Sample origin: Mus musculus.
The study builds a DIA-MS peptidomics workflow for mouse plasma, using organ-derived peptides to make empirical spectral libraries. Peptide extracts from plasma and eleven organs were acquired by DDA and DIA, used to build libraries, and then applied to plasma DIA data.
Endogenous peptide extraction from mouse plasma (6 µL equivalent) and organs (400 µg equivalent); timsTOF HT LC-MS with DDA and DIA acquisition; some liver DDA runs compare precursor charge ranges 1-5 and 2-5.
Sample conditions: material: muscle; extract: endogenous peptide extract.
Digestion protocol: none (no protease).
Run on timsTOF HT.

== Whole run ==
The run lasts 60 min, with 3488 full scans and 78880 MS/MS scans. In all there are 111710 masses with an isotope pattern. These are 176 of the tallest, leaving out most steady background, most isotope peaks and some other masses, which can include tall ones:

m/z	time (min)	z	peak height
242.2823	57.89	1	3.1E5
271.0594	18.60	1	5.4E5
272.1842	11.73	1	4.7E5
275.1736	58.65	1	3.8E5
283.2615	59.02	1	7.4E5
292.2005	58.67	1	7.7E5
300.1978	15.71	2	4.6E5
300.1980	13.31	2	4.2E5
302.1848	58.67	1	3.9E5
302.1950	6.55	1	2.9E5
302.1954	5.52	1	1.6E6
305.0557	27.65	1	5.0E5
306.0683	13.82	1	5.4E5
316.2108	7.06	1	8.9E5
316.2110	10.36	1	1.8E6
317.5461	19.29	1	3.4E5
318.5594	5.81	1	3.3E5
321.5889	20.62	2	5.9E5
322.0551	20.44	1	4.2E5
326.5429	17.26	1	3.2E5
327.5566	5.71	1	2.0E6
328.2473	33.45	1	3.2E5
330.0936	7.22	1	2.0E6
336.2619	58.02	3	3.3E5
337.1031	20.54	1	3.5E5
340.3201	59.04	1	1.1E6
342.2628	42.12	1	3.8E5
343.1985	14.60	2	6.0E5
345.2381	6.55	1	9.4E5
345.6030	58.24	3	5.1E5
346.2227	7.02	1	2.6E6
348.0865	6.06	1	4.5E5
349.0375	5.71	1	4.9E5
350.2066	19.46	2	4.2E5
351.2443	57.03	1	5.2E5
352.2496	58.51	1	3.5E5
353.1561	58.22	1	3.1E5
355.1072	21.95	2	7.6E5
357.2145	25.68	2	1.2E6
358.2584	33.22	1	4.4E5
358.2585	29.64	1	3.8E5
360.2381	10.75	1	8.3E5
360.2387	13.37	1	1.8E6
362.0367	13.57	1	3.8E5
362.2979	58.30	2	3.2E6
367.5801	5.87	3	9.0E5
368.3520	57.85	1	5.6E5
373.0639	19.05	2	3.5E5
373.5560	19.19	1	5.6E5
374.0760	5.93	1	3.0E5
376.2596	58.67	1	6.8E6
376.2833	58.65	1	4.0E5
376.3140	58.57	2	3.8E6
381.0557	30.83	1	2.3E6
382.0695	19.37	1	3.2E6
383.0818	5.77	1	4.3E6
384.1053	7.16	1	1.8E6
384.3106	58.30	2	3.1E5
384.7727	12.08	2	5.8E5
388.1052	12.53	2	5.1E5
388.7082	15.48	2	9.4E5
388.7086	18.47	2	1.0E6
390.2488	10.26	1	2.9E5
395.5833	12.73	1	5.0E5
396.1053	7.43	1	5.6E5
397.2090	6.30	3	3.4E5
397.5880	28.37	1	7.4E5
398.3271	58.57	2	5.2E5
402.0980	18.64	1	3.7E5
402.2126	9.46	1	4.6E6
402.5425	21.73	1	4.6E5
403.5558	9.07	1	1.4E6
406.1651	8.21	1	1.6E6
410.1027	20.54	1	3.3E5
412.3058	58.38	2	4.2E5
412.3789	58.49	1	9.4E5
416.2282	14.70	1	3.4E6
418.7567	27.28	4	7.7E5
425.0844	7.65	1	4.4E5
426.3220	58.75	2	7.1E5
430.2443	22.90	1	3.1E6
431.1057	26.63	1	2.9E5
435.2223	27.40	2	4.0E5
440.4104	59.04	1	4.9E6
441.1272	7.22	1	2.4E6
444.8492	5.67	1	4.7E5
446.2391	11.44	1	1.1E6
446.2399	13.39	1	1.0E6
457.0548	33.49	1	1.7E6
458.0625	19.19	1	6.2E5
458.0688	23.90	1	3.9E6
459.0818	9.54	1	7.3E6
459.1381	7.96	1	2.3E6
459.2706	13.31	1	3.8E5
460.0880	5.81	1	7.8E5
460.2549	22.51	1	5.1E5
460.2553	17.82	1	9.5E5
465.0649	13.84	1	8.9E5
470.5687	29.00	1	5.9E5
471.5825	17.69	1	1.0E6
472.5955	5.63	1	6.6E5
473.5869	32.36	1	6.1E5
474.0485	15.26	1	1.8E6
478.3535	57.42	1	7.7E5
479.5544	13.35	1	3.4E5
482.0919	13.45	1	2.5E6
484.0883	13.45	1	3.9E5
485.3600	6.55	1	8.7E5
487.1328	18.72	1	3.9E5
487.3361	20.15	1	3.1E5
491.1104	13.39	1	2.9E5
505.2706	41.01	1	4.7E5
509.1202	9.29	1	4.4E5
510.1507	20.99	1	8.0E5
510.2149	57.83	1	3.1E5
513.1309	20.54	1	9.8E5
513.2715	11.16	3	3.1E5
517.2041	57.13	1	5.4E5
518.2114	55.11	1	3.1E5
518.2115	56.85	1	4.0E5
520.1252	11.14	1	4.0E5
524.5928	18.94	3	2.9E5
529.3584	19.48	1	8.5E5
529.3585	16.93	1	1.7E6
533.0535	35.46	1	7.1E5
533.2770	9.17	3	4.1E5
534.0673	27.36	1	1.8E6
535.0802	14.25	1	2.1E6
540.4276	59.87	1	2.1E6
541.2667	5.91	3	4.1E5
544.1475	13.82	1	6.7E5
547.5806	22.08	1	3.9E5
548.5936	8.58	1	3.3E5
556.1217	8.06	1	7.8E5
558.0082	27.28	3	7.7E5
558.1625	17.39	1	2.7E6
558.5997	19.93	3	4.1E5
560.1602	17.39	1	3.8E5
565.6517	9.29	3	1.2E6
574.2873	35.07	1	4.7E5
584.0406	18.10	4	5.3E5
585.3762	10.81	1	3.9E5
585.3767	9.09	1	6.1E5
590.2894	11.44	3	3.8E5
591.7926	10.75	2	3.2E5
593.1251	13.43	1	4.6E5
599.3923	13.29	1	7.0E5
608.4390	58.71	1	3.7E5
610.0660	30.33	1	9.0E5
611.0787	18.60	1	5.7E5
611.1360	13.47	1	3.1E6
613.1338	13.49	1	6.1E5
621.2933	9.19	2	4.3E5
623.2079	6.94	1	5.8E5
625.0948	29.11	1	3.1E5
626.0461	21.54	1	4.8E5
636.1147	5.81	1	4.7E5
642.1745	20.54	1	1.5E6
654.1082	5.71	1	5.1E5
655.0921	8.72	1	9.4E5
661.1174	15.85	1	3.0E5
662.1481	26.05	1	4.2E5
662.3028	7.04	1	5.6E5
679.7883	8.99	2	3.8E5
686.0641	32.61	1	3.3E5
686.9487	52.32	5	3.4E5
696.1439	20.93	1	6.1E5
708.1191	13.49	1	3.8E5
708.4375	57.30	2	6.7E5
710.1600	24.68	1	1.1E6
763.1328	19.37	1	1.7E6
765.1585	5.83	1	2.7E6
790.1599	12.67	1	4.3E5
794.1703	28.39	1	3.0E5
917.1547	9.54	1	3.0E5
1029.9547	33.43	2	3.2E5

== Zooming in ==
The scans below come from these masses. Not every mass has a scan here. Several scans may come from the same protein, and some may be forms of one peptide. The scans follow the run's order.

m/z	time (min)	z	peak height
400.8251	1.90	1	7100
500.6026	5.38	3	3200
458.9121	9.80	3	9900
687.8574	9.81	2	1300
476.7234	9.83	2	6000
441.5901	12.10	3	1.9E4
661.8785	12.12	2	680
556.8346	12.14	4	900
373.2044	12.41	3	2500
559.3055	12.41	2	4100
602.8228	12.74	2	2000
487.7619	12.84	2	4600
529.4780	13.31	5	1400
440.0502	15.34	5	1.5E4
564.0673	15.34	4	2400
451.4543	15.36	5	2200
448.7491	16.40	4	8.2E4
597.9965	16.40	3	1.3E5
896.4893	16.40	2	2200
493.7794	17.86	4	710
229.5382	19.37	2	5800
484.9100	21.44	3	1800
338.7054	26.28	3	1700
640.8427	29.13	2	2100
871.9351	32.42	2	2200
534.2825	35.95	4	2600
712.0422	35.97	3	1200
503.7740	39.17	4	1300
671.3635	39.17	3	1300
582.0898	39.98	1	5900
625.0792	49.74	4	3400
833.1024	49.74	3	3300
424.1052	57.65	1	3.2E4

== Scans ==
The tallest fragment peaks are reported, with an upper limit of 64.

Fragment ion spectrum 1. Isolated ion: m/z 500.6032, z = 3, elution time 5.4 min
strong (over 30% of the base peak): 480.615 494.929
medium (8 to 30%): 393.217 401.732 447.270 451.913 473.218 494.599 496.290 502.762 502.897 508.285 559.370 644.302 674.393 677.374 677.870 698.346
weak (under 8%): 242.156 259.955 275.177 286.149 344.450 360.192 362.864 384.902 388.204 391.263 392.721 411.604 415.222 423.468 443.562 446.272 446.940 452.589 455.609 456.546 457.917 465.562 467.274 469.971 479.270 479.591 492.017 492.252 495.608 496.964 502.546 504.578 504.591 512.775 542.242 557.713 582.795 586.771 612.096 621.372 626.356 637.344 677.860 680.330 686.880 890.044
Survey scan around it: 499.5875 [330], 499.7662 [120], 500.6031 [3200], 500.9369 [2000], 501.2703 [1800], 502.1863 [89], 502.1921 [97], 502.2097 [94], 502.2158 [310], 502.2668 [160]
First choice: (ac)-SRPLSDQDKRKQ
Posterior probability: 0.99
Assignments: {"precursor-NH3 3+": 494.929, "b(6)": 698.346, "precursor-H2O 3+": 494.599, "y(5)": 674.393, "y(6)-NH3 2+": 393.217, "b(11) 2+ 13C": 677.870, "y(6) 2+": 401.732, "y(4)": 559.370, "y(8) 2+": 502.762, "b(11) 2+": 677.374, "b(4)": 496.290, "y(2)": 275.177, "b(6)-H2O": 680.330, "b(4)-NH3": 479.270, "b(2)": 286.149, "y(6)-H2O 2+": 392.721}

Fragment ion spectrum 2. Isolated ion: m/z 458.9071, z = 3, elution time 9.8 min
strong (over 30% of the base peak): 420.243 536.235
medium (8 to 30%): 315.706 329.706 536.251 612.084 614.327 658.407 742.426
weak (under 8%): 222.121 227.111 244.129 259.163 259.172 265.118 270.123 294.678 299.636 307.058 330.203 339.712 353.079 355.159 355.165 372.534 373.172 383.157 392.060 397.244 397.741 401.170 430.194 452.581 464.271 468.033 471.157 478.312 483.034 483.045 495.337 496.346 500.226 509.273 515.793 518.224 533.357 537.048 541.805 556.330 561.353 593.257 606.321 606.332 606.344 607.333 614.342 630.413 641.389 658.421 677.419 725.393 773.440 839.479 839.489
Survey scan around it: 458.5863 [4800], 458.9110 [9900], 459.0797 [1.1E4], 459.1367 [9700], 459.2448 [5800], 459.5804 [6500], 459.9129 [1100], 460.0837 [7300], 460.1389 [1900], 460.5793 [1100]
First choice: YEKDPKRIYY
Posterior probability: 0.99
Assignments: {"y(6) 2+": 420.243, "b(4)": 536.235, "y(5)": 742.426, "y(4)": 614.327, "internal-PKRIY": 658.407, "internal-KD": 244.129, "a(2)": 265.118, "internal-EKD": 373.172, "internal-EKD-H2O": 355.159, "y(8) 2+": 541.805, "y(6)": 839.479, "b(4)-H2O": 518.224, "y(9) 2+": 606.321, "b(8) 2+": 515.793, "y(5)-NH3": 725.393, "internal-KRIY": 561.353}

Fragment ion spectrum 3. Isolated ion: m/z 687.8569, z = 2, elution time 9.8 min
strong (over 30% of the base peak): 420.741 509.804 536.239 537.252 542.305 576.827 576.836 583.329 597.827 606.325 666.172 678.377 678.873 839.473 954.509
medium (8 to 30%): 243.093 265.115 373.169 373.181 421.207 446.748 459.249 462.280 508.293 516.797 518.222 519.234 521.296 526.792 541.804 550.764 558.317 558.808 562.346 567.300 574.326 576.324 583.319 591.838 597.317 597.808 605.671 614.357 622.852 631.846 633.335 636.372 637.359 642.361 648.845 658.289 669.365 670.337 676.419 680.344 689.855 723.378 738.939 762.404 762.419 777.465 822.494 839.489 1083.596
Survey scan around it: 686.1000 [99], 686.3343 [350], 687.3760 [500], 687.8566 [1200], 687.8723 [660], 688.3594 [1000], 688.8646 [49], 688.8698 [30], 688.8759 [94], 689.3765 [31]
The same neutral mass as scan 2, in a different charge state and at about the same time. Shared peaks include scan 2's b(4), y(6), y(8) 2+ and y(9) 2+.
First choice: YEKDPKRIYY
Posterior probability: 0.99
Assignments: {"b(4)": 536.239, "y(6)": 839.473, "y(9) 2+": 606.325, "y(7)": 954.509, "b(9) 2+": 597.317, "b(3)": 421.207, "b(4)-H2O": 518.222, "y(8) 2+": 541.804, "y(9)-NH3 2+": 597.808, "a(2)": 265.115, "b(7) 2+": 459.249, "internal-EKD": 373.169}

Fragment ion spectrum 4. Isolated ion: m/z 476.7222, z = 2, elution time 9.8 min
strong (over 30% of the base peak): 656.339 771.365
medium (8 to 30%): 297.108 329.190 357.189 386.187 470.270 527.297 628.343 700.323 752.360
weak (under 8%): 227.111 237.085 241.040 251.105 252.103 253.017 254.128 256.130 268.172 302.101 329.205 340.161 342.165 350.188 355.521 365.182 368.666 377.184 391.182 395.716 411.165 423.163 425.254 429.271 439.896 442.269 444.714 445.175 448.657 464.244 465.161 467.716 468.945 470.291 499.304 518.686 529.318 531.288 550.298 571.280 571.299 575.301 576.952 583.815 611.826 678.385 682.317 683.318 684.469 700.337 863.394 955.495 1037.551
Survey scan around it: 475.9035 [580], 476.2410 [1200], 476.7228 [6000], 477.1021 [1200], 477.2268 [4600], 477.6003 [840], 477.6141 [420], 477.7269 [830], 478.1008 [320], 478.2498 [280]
First choice: AERIGEDY
Posterior probability: 0.99
Assignments: {"b(7)": 771.365, "b(6)": 656.339, "a(6)": 628.343, "b(3)": 357.189, "y(6)": 752.360, "b(7) 2+": 386.187, "y(2)": 297.108, "b(4)": 470.270, "b(5)": 527.297, "a(3)": 329.190, "internal-GED": 302.101, "precursor-H2O 2+": 467.716, "b(3)-NH3": 340.161, "y(4)-H2O": 465.161, "b(7)-H2O 2+": 377.184, "y(7)-H2O": 863.394}

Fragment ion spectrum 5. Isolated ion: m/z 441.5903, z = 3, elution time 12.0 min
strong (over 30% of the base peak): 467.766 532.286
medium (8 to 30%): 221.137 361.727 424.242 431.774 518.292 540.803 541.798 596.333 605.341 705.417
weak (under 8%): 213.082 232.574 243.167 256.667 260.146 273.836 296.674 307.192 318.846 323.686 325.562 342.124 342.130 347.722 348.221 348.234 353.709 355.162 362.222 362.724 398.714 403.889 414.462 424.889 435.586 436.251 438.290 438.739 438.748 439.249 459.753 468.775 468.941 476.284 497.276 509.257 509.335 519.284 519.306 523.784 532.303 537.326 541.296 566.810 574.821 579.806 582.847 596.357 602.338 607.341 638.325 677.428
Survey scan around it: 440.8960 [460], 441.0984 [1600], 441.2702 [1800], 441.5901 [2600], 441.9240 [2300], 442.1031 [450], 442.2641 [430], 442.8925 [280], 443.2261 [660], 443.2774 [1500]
First choice: RQRLPAPDEKI
Posterior probability: 0.99
Assignments: {"b(8) 2+": 467.766, "b(9) 2+": 532.286, "b(10) 2+": 596.333, "b(6) 2+": 361.727, "b(3)-NH3": 424.242, "b(6)-NH3": 705.417, "b(3) 2+": 221.137, "b(4)-NH3": 537.326, "precursor-H2O 3+": 435.586, "internal-PDE": 342.130, "y(10)-H2O 2+": 574.821}

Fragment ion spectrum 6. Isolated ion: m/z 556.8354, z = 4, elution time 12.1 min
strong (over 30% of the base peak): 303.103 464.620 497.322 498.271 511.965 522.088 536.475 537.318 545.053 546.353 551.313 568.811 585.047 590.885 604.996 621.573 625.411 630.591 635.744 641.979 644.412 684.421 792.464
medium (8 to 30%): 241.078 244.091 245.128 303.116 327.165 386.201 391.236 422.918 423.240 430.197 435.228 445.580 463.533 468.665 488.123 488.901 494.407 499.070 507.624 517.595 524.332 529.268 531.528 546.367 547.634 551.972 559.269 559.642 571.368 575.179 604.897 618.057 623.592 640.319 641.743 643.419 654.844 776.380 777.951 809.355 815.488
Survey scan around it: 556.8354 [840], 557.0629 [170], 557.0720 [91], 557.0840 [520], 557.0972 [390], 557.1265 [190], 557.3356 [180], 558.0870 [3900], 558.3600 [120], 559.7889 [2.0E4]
First choice: (ac)-MEAVPEKKKKVATVPGTLKK
Posterior probability: 0.90
Assignments: {"b(2)": 303.103, "y(19) 3+": 684.421, "y(6)-H2O": 625.411, "y(5)": 546.367, "y(6)": 643.419, "y(11) 2+": 571.368}

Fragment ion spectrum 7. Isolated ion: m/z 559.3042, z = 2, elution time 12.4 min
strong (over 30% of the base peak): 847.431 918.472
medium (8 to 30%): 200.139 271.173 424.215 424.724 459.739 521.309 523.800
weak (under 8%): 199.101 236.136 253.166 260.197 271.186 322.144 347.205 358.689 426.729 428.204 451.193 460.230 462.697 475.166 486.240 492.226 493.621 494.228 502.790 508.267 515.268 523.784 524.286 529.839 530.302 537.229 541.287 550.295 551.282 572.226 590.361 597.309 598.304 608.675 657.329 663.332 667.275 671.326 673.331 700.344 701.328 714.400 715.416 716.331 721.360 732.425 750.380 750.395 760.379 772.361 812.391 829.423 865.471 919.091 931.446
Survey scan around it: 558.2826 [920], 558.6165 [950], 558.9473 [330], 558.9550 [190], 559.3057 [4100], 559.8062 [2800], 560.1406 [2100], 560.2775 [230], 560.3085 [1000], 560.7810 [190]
First choice: AKAPNDFNLK
Posterior probability: 0.99
Assignments: {"y(7)": 847.431, "y(8)": 918.472, "y(7) 2+": 424.215, "b(3)": 271.173, "y(4)": 521.309, "y(8) 2+": 459.739, "b(2)": 200.139, "y(6)": 750.380, "b(3)-H2O": 253.166, "y(9)-NH3 2+": 515.268, "y(7)-H2O": 829.423, "y(9) 2+": 523.784, "y(2)": 260.197, "precursor-H2O 2+": 550.295, "internal-PNDFNL": 701.328}

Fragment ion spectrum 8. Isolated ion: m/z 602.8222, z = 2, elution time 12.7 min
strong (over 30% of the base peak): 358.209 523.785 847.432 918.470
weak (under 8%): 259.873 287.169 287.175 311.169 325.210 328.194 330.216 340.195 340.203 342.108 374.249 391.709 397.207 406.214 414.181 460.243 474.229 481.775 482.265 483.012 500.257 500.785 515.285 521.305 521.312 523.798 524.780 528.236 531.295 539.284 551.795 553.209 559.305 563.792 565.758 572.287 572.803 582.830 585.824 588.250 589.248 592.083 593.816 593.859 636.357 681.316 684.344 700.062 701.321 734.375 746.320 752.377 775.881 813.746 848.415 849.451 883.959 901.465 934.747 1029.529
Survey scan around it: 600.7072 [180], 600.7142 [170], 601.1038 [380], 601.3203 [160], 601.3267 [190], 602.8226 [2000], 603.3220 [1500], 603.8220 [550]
Relative to scan 7, this peptide measures about 87.04 Da heavier. The peaks in common include scan 7's y(4), y(7), y(8) and y(9) 2+. Moved by the same mass: scan 7's b(2) to 287.169 (b(3) here), b(3) to 358.209 (b(4) here).
First choice: SAKAPNDFNLK
Posterior probability: 0.99
Assignments: {"y(7)": 847.432, "b(4)": 358.209, "y(8)": 918.470, "y(9) 2+": 523.785, "b(4)-H2O": 340.195, "precursor-H2O 2+": 593.816, "internal-PNDFNL": 701.321, "y(10) 2+": 559.305, "y(9)-NH3": 1029.529, "b(3)": 287.169, "y(4)": 521.305, "a(4)": 330.216}

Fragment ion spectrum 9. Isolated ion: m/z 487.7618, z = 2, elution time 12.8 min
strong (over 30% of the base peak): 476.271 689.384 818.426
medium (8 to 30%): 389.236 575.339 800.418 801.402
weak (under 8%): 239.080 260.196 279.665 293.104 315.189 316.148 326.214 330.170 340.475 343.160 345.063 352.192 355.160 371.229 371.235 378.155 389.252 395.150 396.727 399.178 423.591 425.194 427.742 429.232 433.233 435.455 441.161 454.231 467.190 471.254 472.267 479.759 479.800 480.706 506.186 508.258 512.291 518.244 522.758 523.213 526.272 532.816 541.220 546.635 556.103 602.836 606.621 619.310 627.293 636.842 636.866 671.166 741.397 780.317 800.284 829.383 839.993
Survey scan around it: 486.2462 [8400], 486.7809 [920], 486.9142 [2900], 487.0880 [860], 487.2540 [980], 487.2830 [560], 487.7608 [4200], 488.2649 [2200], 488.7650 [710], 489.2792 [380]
First choice: GVENVSELK
Posterior probability: 0.99
Assignments: {"y(7)": 818.426, "y(4)": 476.271, "y(6)": 689.384, "y(5)": 575.339, "y(7)-H2O": 800.418, "y(3)": 389.236, "y(7)-NH3": 801.402, "y(3)-H2O": 371.229, "y(2)": 260.196, "internal-VSEL": 429.232, "internal-VEN": 343.160, "internal-VSE": 316.148}

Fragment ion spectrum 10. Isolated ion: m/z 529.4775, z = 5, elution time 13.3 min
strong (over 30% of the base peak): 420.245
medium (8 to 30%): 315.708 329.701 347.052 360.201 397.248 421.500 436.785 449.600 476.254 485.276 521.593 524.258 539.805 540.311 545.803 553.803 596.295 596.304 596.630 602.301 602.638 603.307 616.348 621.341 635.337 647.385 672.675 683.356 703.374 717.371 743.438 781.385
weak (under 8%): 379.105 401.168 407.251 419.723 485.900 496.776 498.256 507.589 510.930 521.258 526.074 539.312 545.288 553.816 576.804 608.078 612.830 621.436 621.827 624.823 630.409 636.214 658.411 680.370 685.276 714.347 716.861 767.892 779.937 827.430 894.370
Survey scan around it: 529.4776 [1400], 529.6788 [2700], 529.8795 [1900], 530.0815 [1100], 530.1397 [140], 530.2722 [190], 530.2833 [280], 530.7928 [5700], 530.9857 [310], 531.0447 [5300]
First choice: RWIRTQQHYYEKDPKRIYY
Posterior probability: 0.90
Assignments: {"y(6) 2+": 420.245, "b(7) 2+": 485.276, "b(13) 3+ 13C": 602.638, "b(11) 2+": 781.385, "b(13) 3+": 602.301, "b(9) 2+": 635.337, "b(8) 2+": 553.803, "b(10) 2+": 716.861, "b(8)-NH3 2+": 545.288, "precursor-NH3 5+": 526.074, "y(18) 5+": 498.256, "b(11) 3+": 521.258}

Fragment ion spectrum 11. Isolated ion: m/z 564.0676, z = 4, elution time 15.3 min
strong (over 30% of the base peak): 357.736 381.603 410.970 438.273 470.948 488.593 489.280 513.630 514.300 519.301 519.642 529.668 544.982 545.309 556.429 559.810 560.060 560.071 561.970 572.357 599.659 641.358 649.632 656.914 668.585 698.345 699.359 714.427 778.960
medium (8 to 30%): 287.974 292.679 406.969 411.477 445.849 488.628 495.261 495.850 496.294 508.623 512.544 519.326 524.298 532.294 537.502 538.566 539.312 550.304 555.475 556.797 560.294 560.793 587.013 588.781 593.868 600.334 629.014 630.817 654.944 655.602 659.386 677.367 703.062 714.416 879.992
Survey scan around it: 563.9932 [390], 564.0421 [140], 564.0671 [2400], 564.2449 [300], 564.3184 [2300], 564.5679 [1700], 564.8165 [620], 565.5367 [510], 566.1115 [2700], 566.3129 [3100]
Compared with scan 1, the neutral mass is about 753.45 Da heavier. Recurring here: that scan's b(4), b(6) and b(11) 2+.
First choice: (ac)-SRPLSDQDKRKQISVRGLAG
Posterior probability: 0.90
Assignments: {"precursor-NH3 4+ 13C": 560.060, "b(6)": 698.345, "y(12) 3+": 438.273, "precursor-NH3 4+": 559.810, "y(14) 3+": 519.301, "y(12) 2+": 656.914, "y(6)": 572.357, "y(13) 2+": 714.427, "y(7)": 659.386, "b(18) 3+": 703.062, "b(13) 3+": 532.294, "b(4)": 496.294, "b(11) 2+": 677.367}

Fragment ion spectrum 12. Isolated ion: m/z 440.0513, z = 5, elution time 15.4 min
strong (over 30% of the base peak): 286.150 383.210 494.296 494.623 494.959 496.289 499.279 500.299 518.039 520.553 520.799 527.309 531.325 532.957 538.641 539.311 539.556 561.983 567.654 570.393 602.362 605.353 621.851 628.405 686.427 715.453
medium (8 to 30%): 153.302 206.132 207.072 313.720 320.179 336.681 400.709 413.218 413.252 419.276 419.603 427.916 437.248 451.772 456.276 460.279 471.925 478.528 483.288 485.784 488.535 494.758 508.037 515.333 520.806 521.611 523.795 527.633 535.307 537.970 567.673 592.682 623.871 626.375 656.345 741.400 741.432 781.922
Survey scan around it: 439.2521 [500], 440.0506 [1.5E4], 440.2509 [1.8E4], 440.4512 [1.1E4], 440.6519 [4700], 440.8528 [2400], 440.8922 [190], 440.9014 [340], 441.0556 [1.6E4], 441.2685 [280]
Against scan 11, the neutral mass is about 57.02 Da lighter. The peaks in common include that scan's b(4). Shifted by that mass, divided by the ion's charge: scan 11's y(6) to 515.333 (y(5) here), y(7) to 602.362 (y(6) here), y(12) 2+ to 628.405 (y(11) 2+ here), y(12) 3+ to 419.276 (y(11) 3+ here), y(14) 3+ to 500.299 (y(13) 3+ here).
First choice: (ac)-SRPLSDQDKRKQISVRGLA
Posterior probability: 0.99
Assignments: {"y(15) 3+": 567.654, "b(2)": 286.150, "b(4)": 496.289, "y(11) 2+": 628.405, "y(6)": 602.362, "y(7)": 715.453, "y(13) 3+": 500.299, "y(16) 3+": 605.353, "y(14) 3+": 538.641, "b(3)": 383.210, "y(11) 3+": 419.276, "b(12) 2+": 741.400, "y(8)-H2O 2+": 413.252, "y(5)": 515.333, "y(13)-NH3 2+": 741.432}

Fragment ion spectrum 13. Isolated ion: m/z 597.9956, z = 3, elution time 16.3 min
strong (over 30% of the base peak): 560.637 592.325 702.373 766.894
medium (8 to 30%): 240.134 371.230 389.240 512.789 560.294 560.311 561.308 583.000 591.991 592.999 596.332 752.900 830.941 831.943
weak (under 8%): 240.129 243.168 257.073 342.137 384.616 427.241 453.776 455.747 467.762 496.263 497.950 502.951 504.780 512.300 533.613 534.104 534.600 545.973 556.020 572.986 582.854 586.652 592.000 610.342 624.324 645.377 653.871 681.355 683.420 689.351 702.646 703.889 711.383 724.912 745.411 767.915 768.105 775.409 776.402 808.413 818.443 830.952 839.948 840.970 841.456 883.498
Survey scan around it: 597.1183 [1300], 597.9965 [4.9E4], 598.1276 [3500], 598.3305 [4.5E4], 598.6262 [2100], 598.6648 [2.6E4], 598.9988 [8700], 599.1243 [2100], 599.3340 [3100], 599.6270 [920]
Relative to scan 5, this peptide measures about 469.22 Da heavier. Shifted by that mass, divided by the ion's charge: scan 5's b(3) 2+ to 455.747 (b(8) 2+ here), b(6) 2+ to 596.332 (b(11) 2+ here), b(8) 2+ to 702.373 (b(13) 2+ here), b(9) 2+ to 766.894 (b(14) 2+ here), b(10) 2+ to 830.941 (b(15) 2+ here).
First choice: GVEPSRQRLPAPDEKI
Posterior probability: 0.90
Assignments: {"b(14) 2+": 766.894, "b(13) 2+": 702.373, "precursor-NH3 3+": 592.325, "y(3)": 389.240, "b(11) 2+": 596.332, "precursor-H2O 3+": 591.991, "y(3)-H2O": 371.230, "b(15) 2+": 830.941, "y(13) 3+": 502.951, "y(13)-NH3 2+": 745.411, "y(14) 2+": 818.443, "y(2)-NH3": 243.168, "b(8) 2+": 455.747}

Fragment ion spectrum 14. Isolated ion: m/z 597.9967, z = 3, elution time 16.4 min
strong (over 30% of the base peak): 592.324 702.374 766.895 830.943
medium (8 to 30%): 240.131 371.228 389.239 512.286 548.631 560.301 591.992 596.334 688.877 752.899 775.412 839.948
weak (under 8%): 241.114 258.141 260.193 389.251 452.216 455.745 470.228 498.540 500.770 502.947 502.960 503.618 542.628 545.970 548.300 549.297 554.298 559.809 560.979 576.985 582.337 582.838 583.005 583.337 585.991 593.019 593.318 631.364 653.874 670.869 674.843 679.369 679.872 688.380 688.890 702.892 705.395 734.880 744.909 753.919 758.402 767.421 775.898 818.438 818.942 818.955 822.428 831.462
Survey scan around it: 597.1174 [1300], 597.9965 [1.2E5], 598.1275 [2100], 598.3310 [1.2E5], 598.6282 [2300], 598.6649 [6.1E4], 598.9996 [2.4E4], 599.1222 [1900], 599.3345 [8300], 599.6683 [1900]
Same precursor as scan 13 and at about the same time. Recurring here: scan 13's b(8) 2+, b(11) 2+, b(13) 2+, b(14) 2+, b(15) 2+, y(3), y(13) 3+ and y(14) 2+.
First choice: GVEPSRQRLPAPDEKI
Posterior probability: 0.99
Assignments: {"b(13) 2+": 702.374, "b(14) 2+": 766.895, "b(15) 2+": 830.943, "precursor-NH3 3+": 592.324, "b(11) 2+": 596.334, "y(3)": 389.239, "precursor-H2O 3+": 591.992, "y(3)-H2O": 371.228, "b(9) 2+": 512.286, "y(13) 2+": 753.919, "y(2)": 260.193, "y(14) 2+ 13C": 818.942, "b(5)-H2O": 452.216, "a(3)": 258.141, "b(8) 2+": 455.745, "b(15)-NH3 2+": 822.428, "b(5)": 470.228, "y(13)-H2O 2+": 744.909, "y(14) 2+": 818.438, "y(13) 3+": 502.947, "y(12) 2+": 705.395}

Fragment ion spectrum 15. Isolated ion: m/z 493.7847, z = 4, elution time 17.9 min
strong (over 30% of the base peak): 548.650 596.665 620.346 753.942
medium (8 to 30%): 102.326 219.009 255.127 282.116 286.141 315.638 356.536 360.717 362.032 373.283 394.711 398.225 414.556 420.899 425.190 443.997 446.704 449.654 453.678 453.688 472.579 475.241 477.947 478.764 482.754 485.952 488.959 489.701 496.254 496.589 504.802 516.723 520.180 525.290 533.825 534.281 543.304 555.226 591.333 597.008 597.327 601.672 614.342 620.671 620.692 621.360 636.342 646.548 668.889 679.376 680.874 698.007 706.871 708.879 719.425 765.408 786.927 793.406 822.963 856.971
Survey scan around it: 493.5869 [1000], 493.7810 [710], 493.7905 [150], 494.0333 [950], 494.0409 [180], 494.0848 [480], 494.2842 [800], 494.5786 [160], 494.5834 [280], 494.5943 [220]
First choice: IAGSHAVNGVARIHSEILK
Posterior probability: 0.90
Assignments: {"y(15) 3+": 548.650, "y(18) 3+": 620.346, "y(17) 3+": 596.665, "y(14) 2+": 753.942, "y(9) 2+": 533.825, "b(7)": 636.342, "b(17) 2+": 856.971, "y(3)": 373.283, "y(12) 2+": 668.889}

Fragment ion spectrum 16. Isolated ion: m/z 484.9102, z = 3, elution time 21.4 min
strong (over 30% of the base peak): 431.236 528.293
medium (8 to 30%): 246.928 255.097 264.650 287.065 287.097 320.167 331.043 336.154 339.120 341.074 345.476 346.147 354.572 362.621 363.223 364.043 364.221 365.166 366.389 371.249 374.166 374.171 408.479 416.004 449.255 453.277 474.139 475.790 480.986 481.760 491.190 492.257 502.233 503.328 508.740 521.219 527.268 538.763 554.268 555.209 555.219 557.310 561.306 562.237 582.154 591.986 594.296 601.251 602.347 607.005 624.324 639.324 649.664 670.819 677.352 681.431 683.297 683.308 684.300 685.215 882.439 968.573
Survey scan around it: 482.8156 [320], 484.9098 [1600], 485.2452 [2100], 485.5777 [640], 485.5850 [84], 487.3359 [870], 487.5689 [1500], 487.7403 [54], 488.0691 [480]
First choice: KDFYELEPHKF
Posterior probability: 0.90
Assignments: {"y(4)": 528.293, "y(3)": 431.236, "b(4)": 554.268, "y(5)-H2O": 639.324, "internal-EPHK": 492.257, "y(7)-NH3": 882.439, "y(4) 2+": 264.650, "y(5)-H2O 2+": 320.167, "b(5)": 683.308, "internal-DFYE": 555.209, "b(3)-NH3": 374.171}

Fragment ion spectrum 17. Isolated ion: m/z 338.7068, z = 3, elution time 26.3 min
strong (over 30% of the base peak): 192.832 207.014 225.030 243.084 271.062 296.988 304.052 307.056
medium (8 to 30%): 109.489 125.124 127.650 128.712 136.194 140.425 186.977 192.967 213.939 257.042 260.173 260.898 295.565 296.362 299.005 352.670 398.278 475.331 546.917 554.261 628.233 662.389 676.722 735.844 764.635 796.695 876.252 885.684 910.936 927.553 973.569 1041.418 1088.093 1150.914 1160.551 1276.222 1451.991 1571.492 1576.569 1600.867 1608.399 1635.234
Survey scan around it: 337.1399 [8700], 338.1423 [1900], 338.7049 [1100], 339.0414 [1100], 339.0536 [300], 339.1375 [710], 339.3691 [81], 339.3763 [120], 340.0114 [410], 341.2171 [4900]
First choice: not identified

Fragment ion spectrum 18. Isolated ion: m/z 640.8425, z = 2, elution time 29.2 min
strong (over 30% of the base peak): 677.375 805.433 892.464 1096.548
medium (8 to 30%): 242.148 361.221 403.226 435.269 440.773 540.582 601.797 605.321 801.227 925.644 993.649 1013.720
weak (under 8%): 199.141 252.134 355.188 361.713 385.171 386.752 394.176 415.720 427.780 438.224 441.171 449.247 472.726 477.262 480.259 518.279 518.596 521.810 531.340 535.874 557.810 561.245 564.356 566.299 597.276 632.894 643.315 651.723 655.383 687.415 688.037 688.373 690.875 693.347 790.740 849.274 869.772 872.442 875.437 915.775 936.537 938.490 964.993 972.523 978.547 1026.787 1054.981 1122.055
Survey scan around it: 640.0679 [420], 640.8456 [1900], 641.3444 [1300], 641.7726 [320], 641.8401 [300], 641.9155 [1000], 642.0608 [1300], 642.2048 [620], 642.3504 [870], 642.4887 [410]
First choice: AIGFSQGGQFLR
Posterior probability: 0.99
Assignments: {"y(6)": 677.375, "y(8)": 892.464, "y(10)": 1096.548, "y(7)": 805.433, "b(3)": 242.148, "y(7) 2+": 403.226, "y(3)": 435.269, "y(11) 2+": 605.321, "b(7)-H2O": 643.315, "y(8)-NH3": 875.437, "y(8)-NH3 2+": 438.224}

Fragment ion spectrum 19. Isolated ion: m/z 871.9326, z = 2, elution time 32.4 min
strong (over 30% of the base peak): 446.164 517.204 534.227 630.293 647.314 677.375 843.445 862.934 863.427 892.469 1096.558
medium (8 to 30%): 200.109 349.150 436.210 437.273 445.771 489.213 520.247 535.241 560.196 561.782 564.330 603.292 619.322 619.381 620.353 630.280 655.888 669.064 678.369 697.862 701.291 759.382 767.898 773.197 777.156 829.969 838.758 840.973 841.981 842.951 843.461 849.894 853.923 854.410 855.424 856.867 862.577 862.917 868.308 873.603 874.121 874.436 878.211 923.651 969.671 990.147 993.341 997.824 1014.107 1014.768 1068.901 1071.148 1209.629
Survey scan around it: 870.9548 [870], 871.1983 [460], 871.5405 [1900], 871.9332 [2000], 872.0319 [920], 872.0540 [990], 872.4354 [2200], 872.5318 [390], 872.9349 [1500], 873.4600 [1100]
Compared with scan 18, the neutral mass is about 462.18 Da heavier. Recurring here: scan 18's y(6), y(8) and y(10).
First choice: QGYNAIGFSQGGQFLR
Posterior probability: 0.90
Assignments: {"b(5)-NH3": 517.204, "precursor-NH3 2+": 863.427, "precursor-H2O 2+": 862.934, "b(6)": 647.314, "y(10)": 1096.558, "b(5)": 534.227, "y(8)": 892.469, "b(4)-NH3": 446.164, "b(6)-NH3": 630.293, "y(6)": 677.375, "y(5)": 620.353, "y(8)-H2O": 874.436, "a(6)": 619.322, "b(3)": 349.150, "y(13) 2+": 697.862, "y(11)": 1209.629}

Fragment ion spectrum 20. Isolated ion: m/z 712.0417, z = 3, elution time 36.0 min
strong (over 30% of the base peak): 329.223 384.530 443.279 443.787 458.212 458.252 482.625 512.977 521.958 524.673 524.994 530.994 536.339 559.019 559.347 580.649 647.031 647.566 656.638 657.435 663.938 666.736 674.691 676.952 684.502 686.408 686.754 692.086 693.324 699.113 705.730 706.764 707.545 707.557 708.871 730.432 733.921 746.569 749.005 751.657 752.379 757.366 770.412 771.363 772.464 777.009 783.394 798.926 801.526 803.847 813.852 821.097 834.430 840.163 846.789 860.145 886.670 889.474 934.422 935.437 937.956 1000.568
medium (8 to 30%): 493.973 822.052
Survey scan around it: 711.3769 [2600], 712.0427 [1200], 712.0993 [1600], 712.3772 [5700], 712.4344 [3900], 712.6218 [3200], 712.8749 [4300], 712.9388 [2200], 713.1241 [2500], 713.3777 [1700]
First choice: AERIGEDYISDLDQLRKL
Posterior probability: 0.90
Assignments: {"b(7)": 771.363, "b(8)": 934.422, "y(5)": 657.435, "y(7) 2+": 443.279, "y(6)": 772.464, "y(15) 2+": 889.474, "y(8)": 1000.568, "y(5) 2+": 329.223, "b(16) 2+": 937.956}

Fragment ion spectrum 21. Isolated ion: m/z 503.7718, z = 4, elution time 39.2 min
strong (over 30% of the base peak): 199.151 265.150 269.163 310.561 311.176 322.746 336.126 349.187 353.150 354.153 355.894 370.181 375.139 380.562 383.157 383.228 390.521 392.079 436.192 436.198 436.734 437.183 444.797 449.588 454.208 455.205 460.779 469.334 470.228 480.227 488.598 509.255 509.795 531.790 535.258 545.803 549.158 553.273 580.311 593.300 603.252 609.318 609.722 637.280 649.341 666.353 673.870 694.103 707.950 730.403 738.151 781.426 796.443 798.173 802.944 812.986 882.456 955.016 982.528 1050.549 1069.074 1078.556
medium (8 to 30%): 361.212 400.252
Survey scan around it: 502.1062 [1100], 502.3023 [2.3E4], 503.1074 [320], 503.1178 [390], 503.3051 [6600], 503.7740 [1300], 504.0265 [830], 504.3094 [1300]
First choice: TNHTVLPEALERWPVHL
Posterior probability: 0.90
Assignments: {"b(5)": 553.273, "y(2)": 269.163, "b(4)-NH3": 437.183, "y(12) 2+": 730.403, "b(5)-H2O": 535.258, "b(6)": 666.353, "b(4)": 454.208, "y(11) 2+": 673.870, "b(3)": 353.150, "b(3)-NH3": 336.126, "b(4)-H2O": 436.192, "b(6)-NH3": 649.341}

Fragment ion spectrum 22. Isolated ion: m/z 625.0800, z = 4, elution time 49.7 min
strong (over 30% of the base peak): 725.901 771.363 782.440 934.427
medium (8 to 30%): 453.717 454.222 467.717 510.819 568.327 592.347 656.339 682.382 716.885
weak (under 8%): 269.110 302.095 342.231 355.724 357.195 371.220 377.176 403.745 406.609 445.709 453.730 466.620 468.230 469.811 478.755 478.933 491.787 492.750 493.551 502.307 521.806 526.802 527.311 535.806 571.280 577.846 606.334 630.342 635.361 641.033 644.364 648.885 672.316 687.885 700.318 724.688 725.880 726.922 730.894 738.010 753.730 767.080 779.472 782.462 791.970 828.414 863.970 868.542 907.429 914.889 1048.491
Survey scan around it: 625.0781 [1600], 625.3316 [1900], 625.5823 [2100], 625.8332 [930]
Against scan 20, the neutral mass is about 363.19 Da heavier. Recurring here: that scan's b(7) and b(8). Moved by the same mass, divided by the ion's charge: scan 20's y(5) 2+ to 510.819 (y(8) 2+ here).
First choice: AERIGEDYISDLDQLRKLLSY
Posterior probability: 0.99
Assignments: {"y(12) 2+": 725.901, "b(7)": 771.363, "b(8)": 934.427, "y(13) 2+": 782.440, "y(11) 2+": 682.382, "b(6)": 656.339, "y(8) 2+": 510.819, "b(8) 2+": 467.717, "y(9) 2+": 568.327, "y(12)-H2O 2+": 716.885, "y(8)-NH3 2+": 502.307, "y(2)": 269.110, "y(14) 2+": 863.970, "b(7)-H2O 2+": 377.176, "y(6)": 779.472, "b(3)": 357.195}

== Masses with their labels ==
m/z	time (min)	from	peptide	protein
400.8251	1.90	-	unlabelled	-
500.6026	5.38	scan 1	(ac)-SRPLSDQDKRKQ	Pygm
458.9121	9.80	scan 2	YEKDPKRIYY	Pygm
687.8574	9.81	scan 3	YEKDPKRIYY	Pygm
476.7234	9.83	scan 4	AERIGEDY	Pygm
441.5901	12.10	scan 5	RQRLPAPDEKI	Pygm
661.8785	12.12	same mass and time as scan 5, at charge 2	RQRLPAPDEKI	Pygm
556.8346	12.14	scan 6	(ac)-MEAVPEKKKKVATVPGTLKK	Rpl7
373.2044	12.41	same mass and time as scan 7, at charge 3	AKAPNDFNLK	Pygm
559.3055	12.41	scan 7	AKAPNDFNLK	Pygm
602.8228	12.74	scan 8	SAKAPNDFNLK	Pygm
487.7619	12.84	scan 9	GVENVSELK	Pygm
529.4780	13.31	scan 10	RWIRTQQHYYEKDPKRIYY	Pygm
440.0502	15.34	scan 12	(ac)-SRPLSDQDKRKQISVRGLA	Pygm
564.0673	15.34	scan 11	(ac)-SRPLSDQDKRKQISVRGLAG	Pygm
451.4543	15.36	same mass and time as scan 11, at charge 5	(ac)-SRPLSDQDKRKQISVRGLAG	Pygm
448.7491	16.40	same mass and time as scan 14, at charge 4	GVEPSRQRLPAPDEKI	Pygm
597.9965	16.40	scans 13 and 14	GVEPSRQRLPAPDEKI	Pygm
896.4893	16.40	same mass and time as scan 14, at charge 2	GVEPSRQRLPAPDEKI	Pygm
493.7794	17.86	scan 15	IAGSHAVNGVARIHSEILK	Pygm
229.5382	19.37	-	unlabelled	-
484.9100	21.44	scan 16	KDFYELEPHKF	Pygm
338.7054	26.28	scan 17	unlabelled	-
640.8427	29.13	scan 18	AIGFSQGGQFLR	Ppt1
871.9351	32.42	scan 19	QGYNAIGFSQGGQFLR	Ppt1
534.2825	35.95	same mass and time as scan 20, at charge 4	AERIGEDYISDLDQLRKL	Pygm
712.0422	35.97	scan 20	AERIGEDYISDLDQLRKL	Pygm
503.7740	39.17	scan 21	TNHTVLPEALERWPVHL	Pygm
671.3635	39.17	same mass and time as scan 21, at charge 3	TNHTVLPEALERWPVHL	Pygm
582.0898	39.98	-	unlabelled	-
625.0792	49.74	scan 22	AERIGEDYISDLDQLRKLLSY	Pygm
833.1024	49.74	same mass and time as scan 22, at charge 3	AERIGEDYISDLDQLRKLLSY	Pygm
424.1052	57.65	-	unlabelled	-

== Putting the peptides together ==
- Scans 1, 2, 3, 4, 5, 7, 8, 9, 10, 11, 12, 13, 14, 15, 16, 20, 21 and 22: 16 peptides of Glycogen phosphorylase, muscle form (Pygm, Q9WUB3). These scans cover residues 2-29, 67-85, 246-256, 376-392, 447-465, 470-480, 505-525 and 827-842 of its 842 residues.
- Scans 18 and 19: 2 peptides of Palmitoyl-protein thioesterase 1 (Ppt1, O88531). These scans cover residues 107-122 of its 306 residues.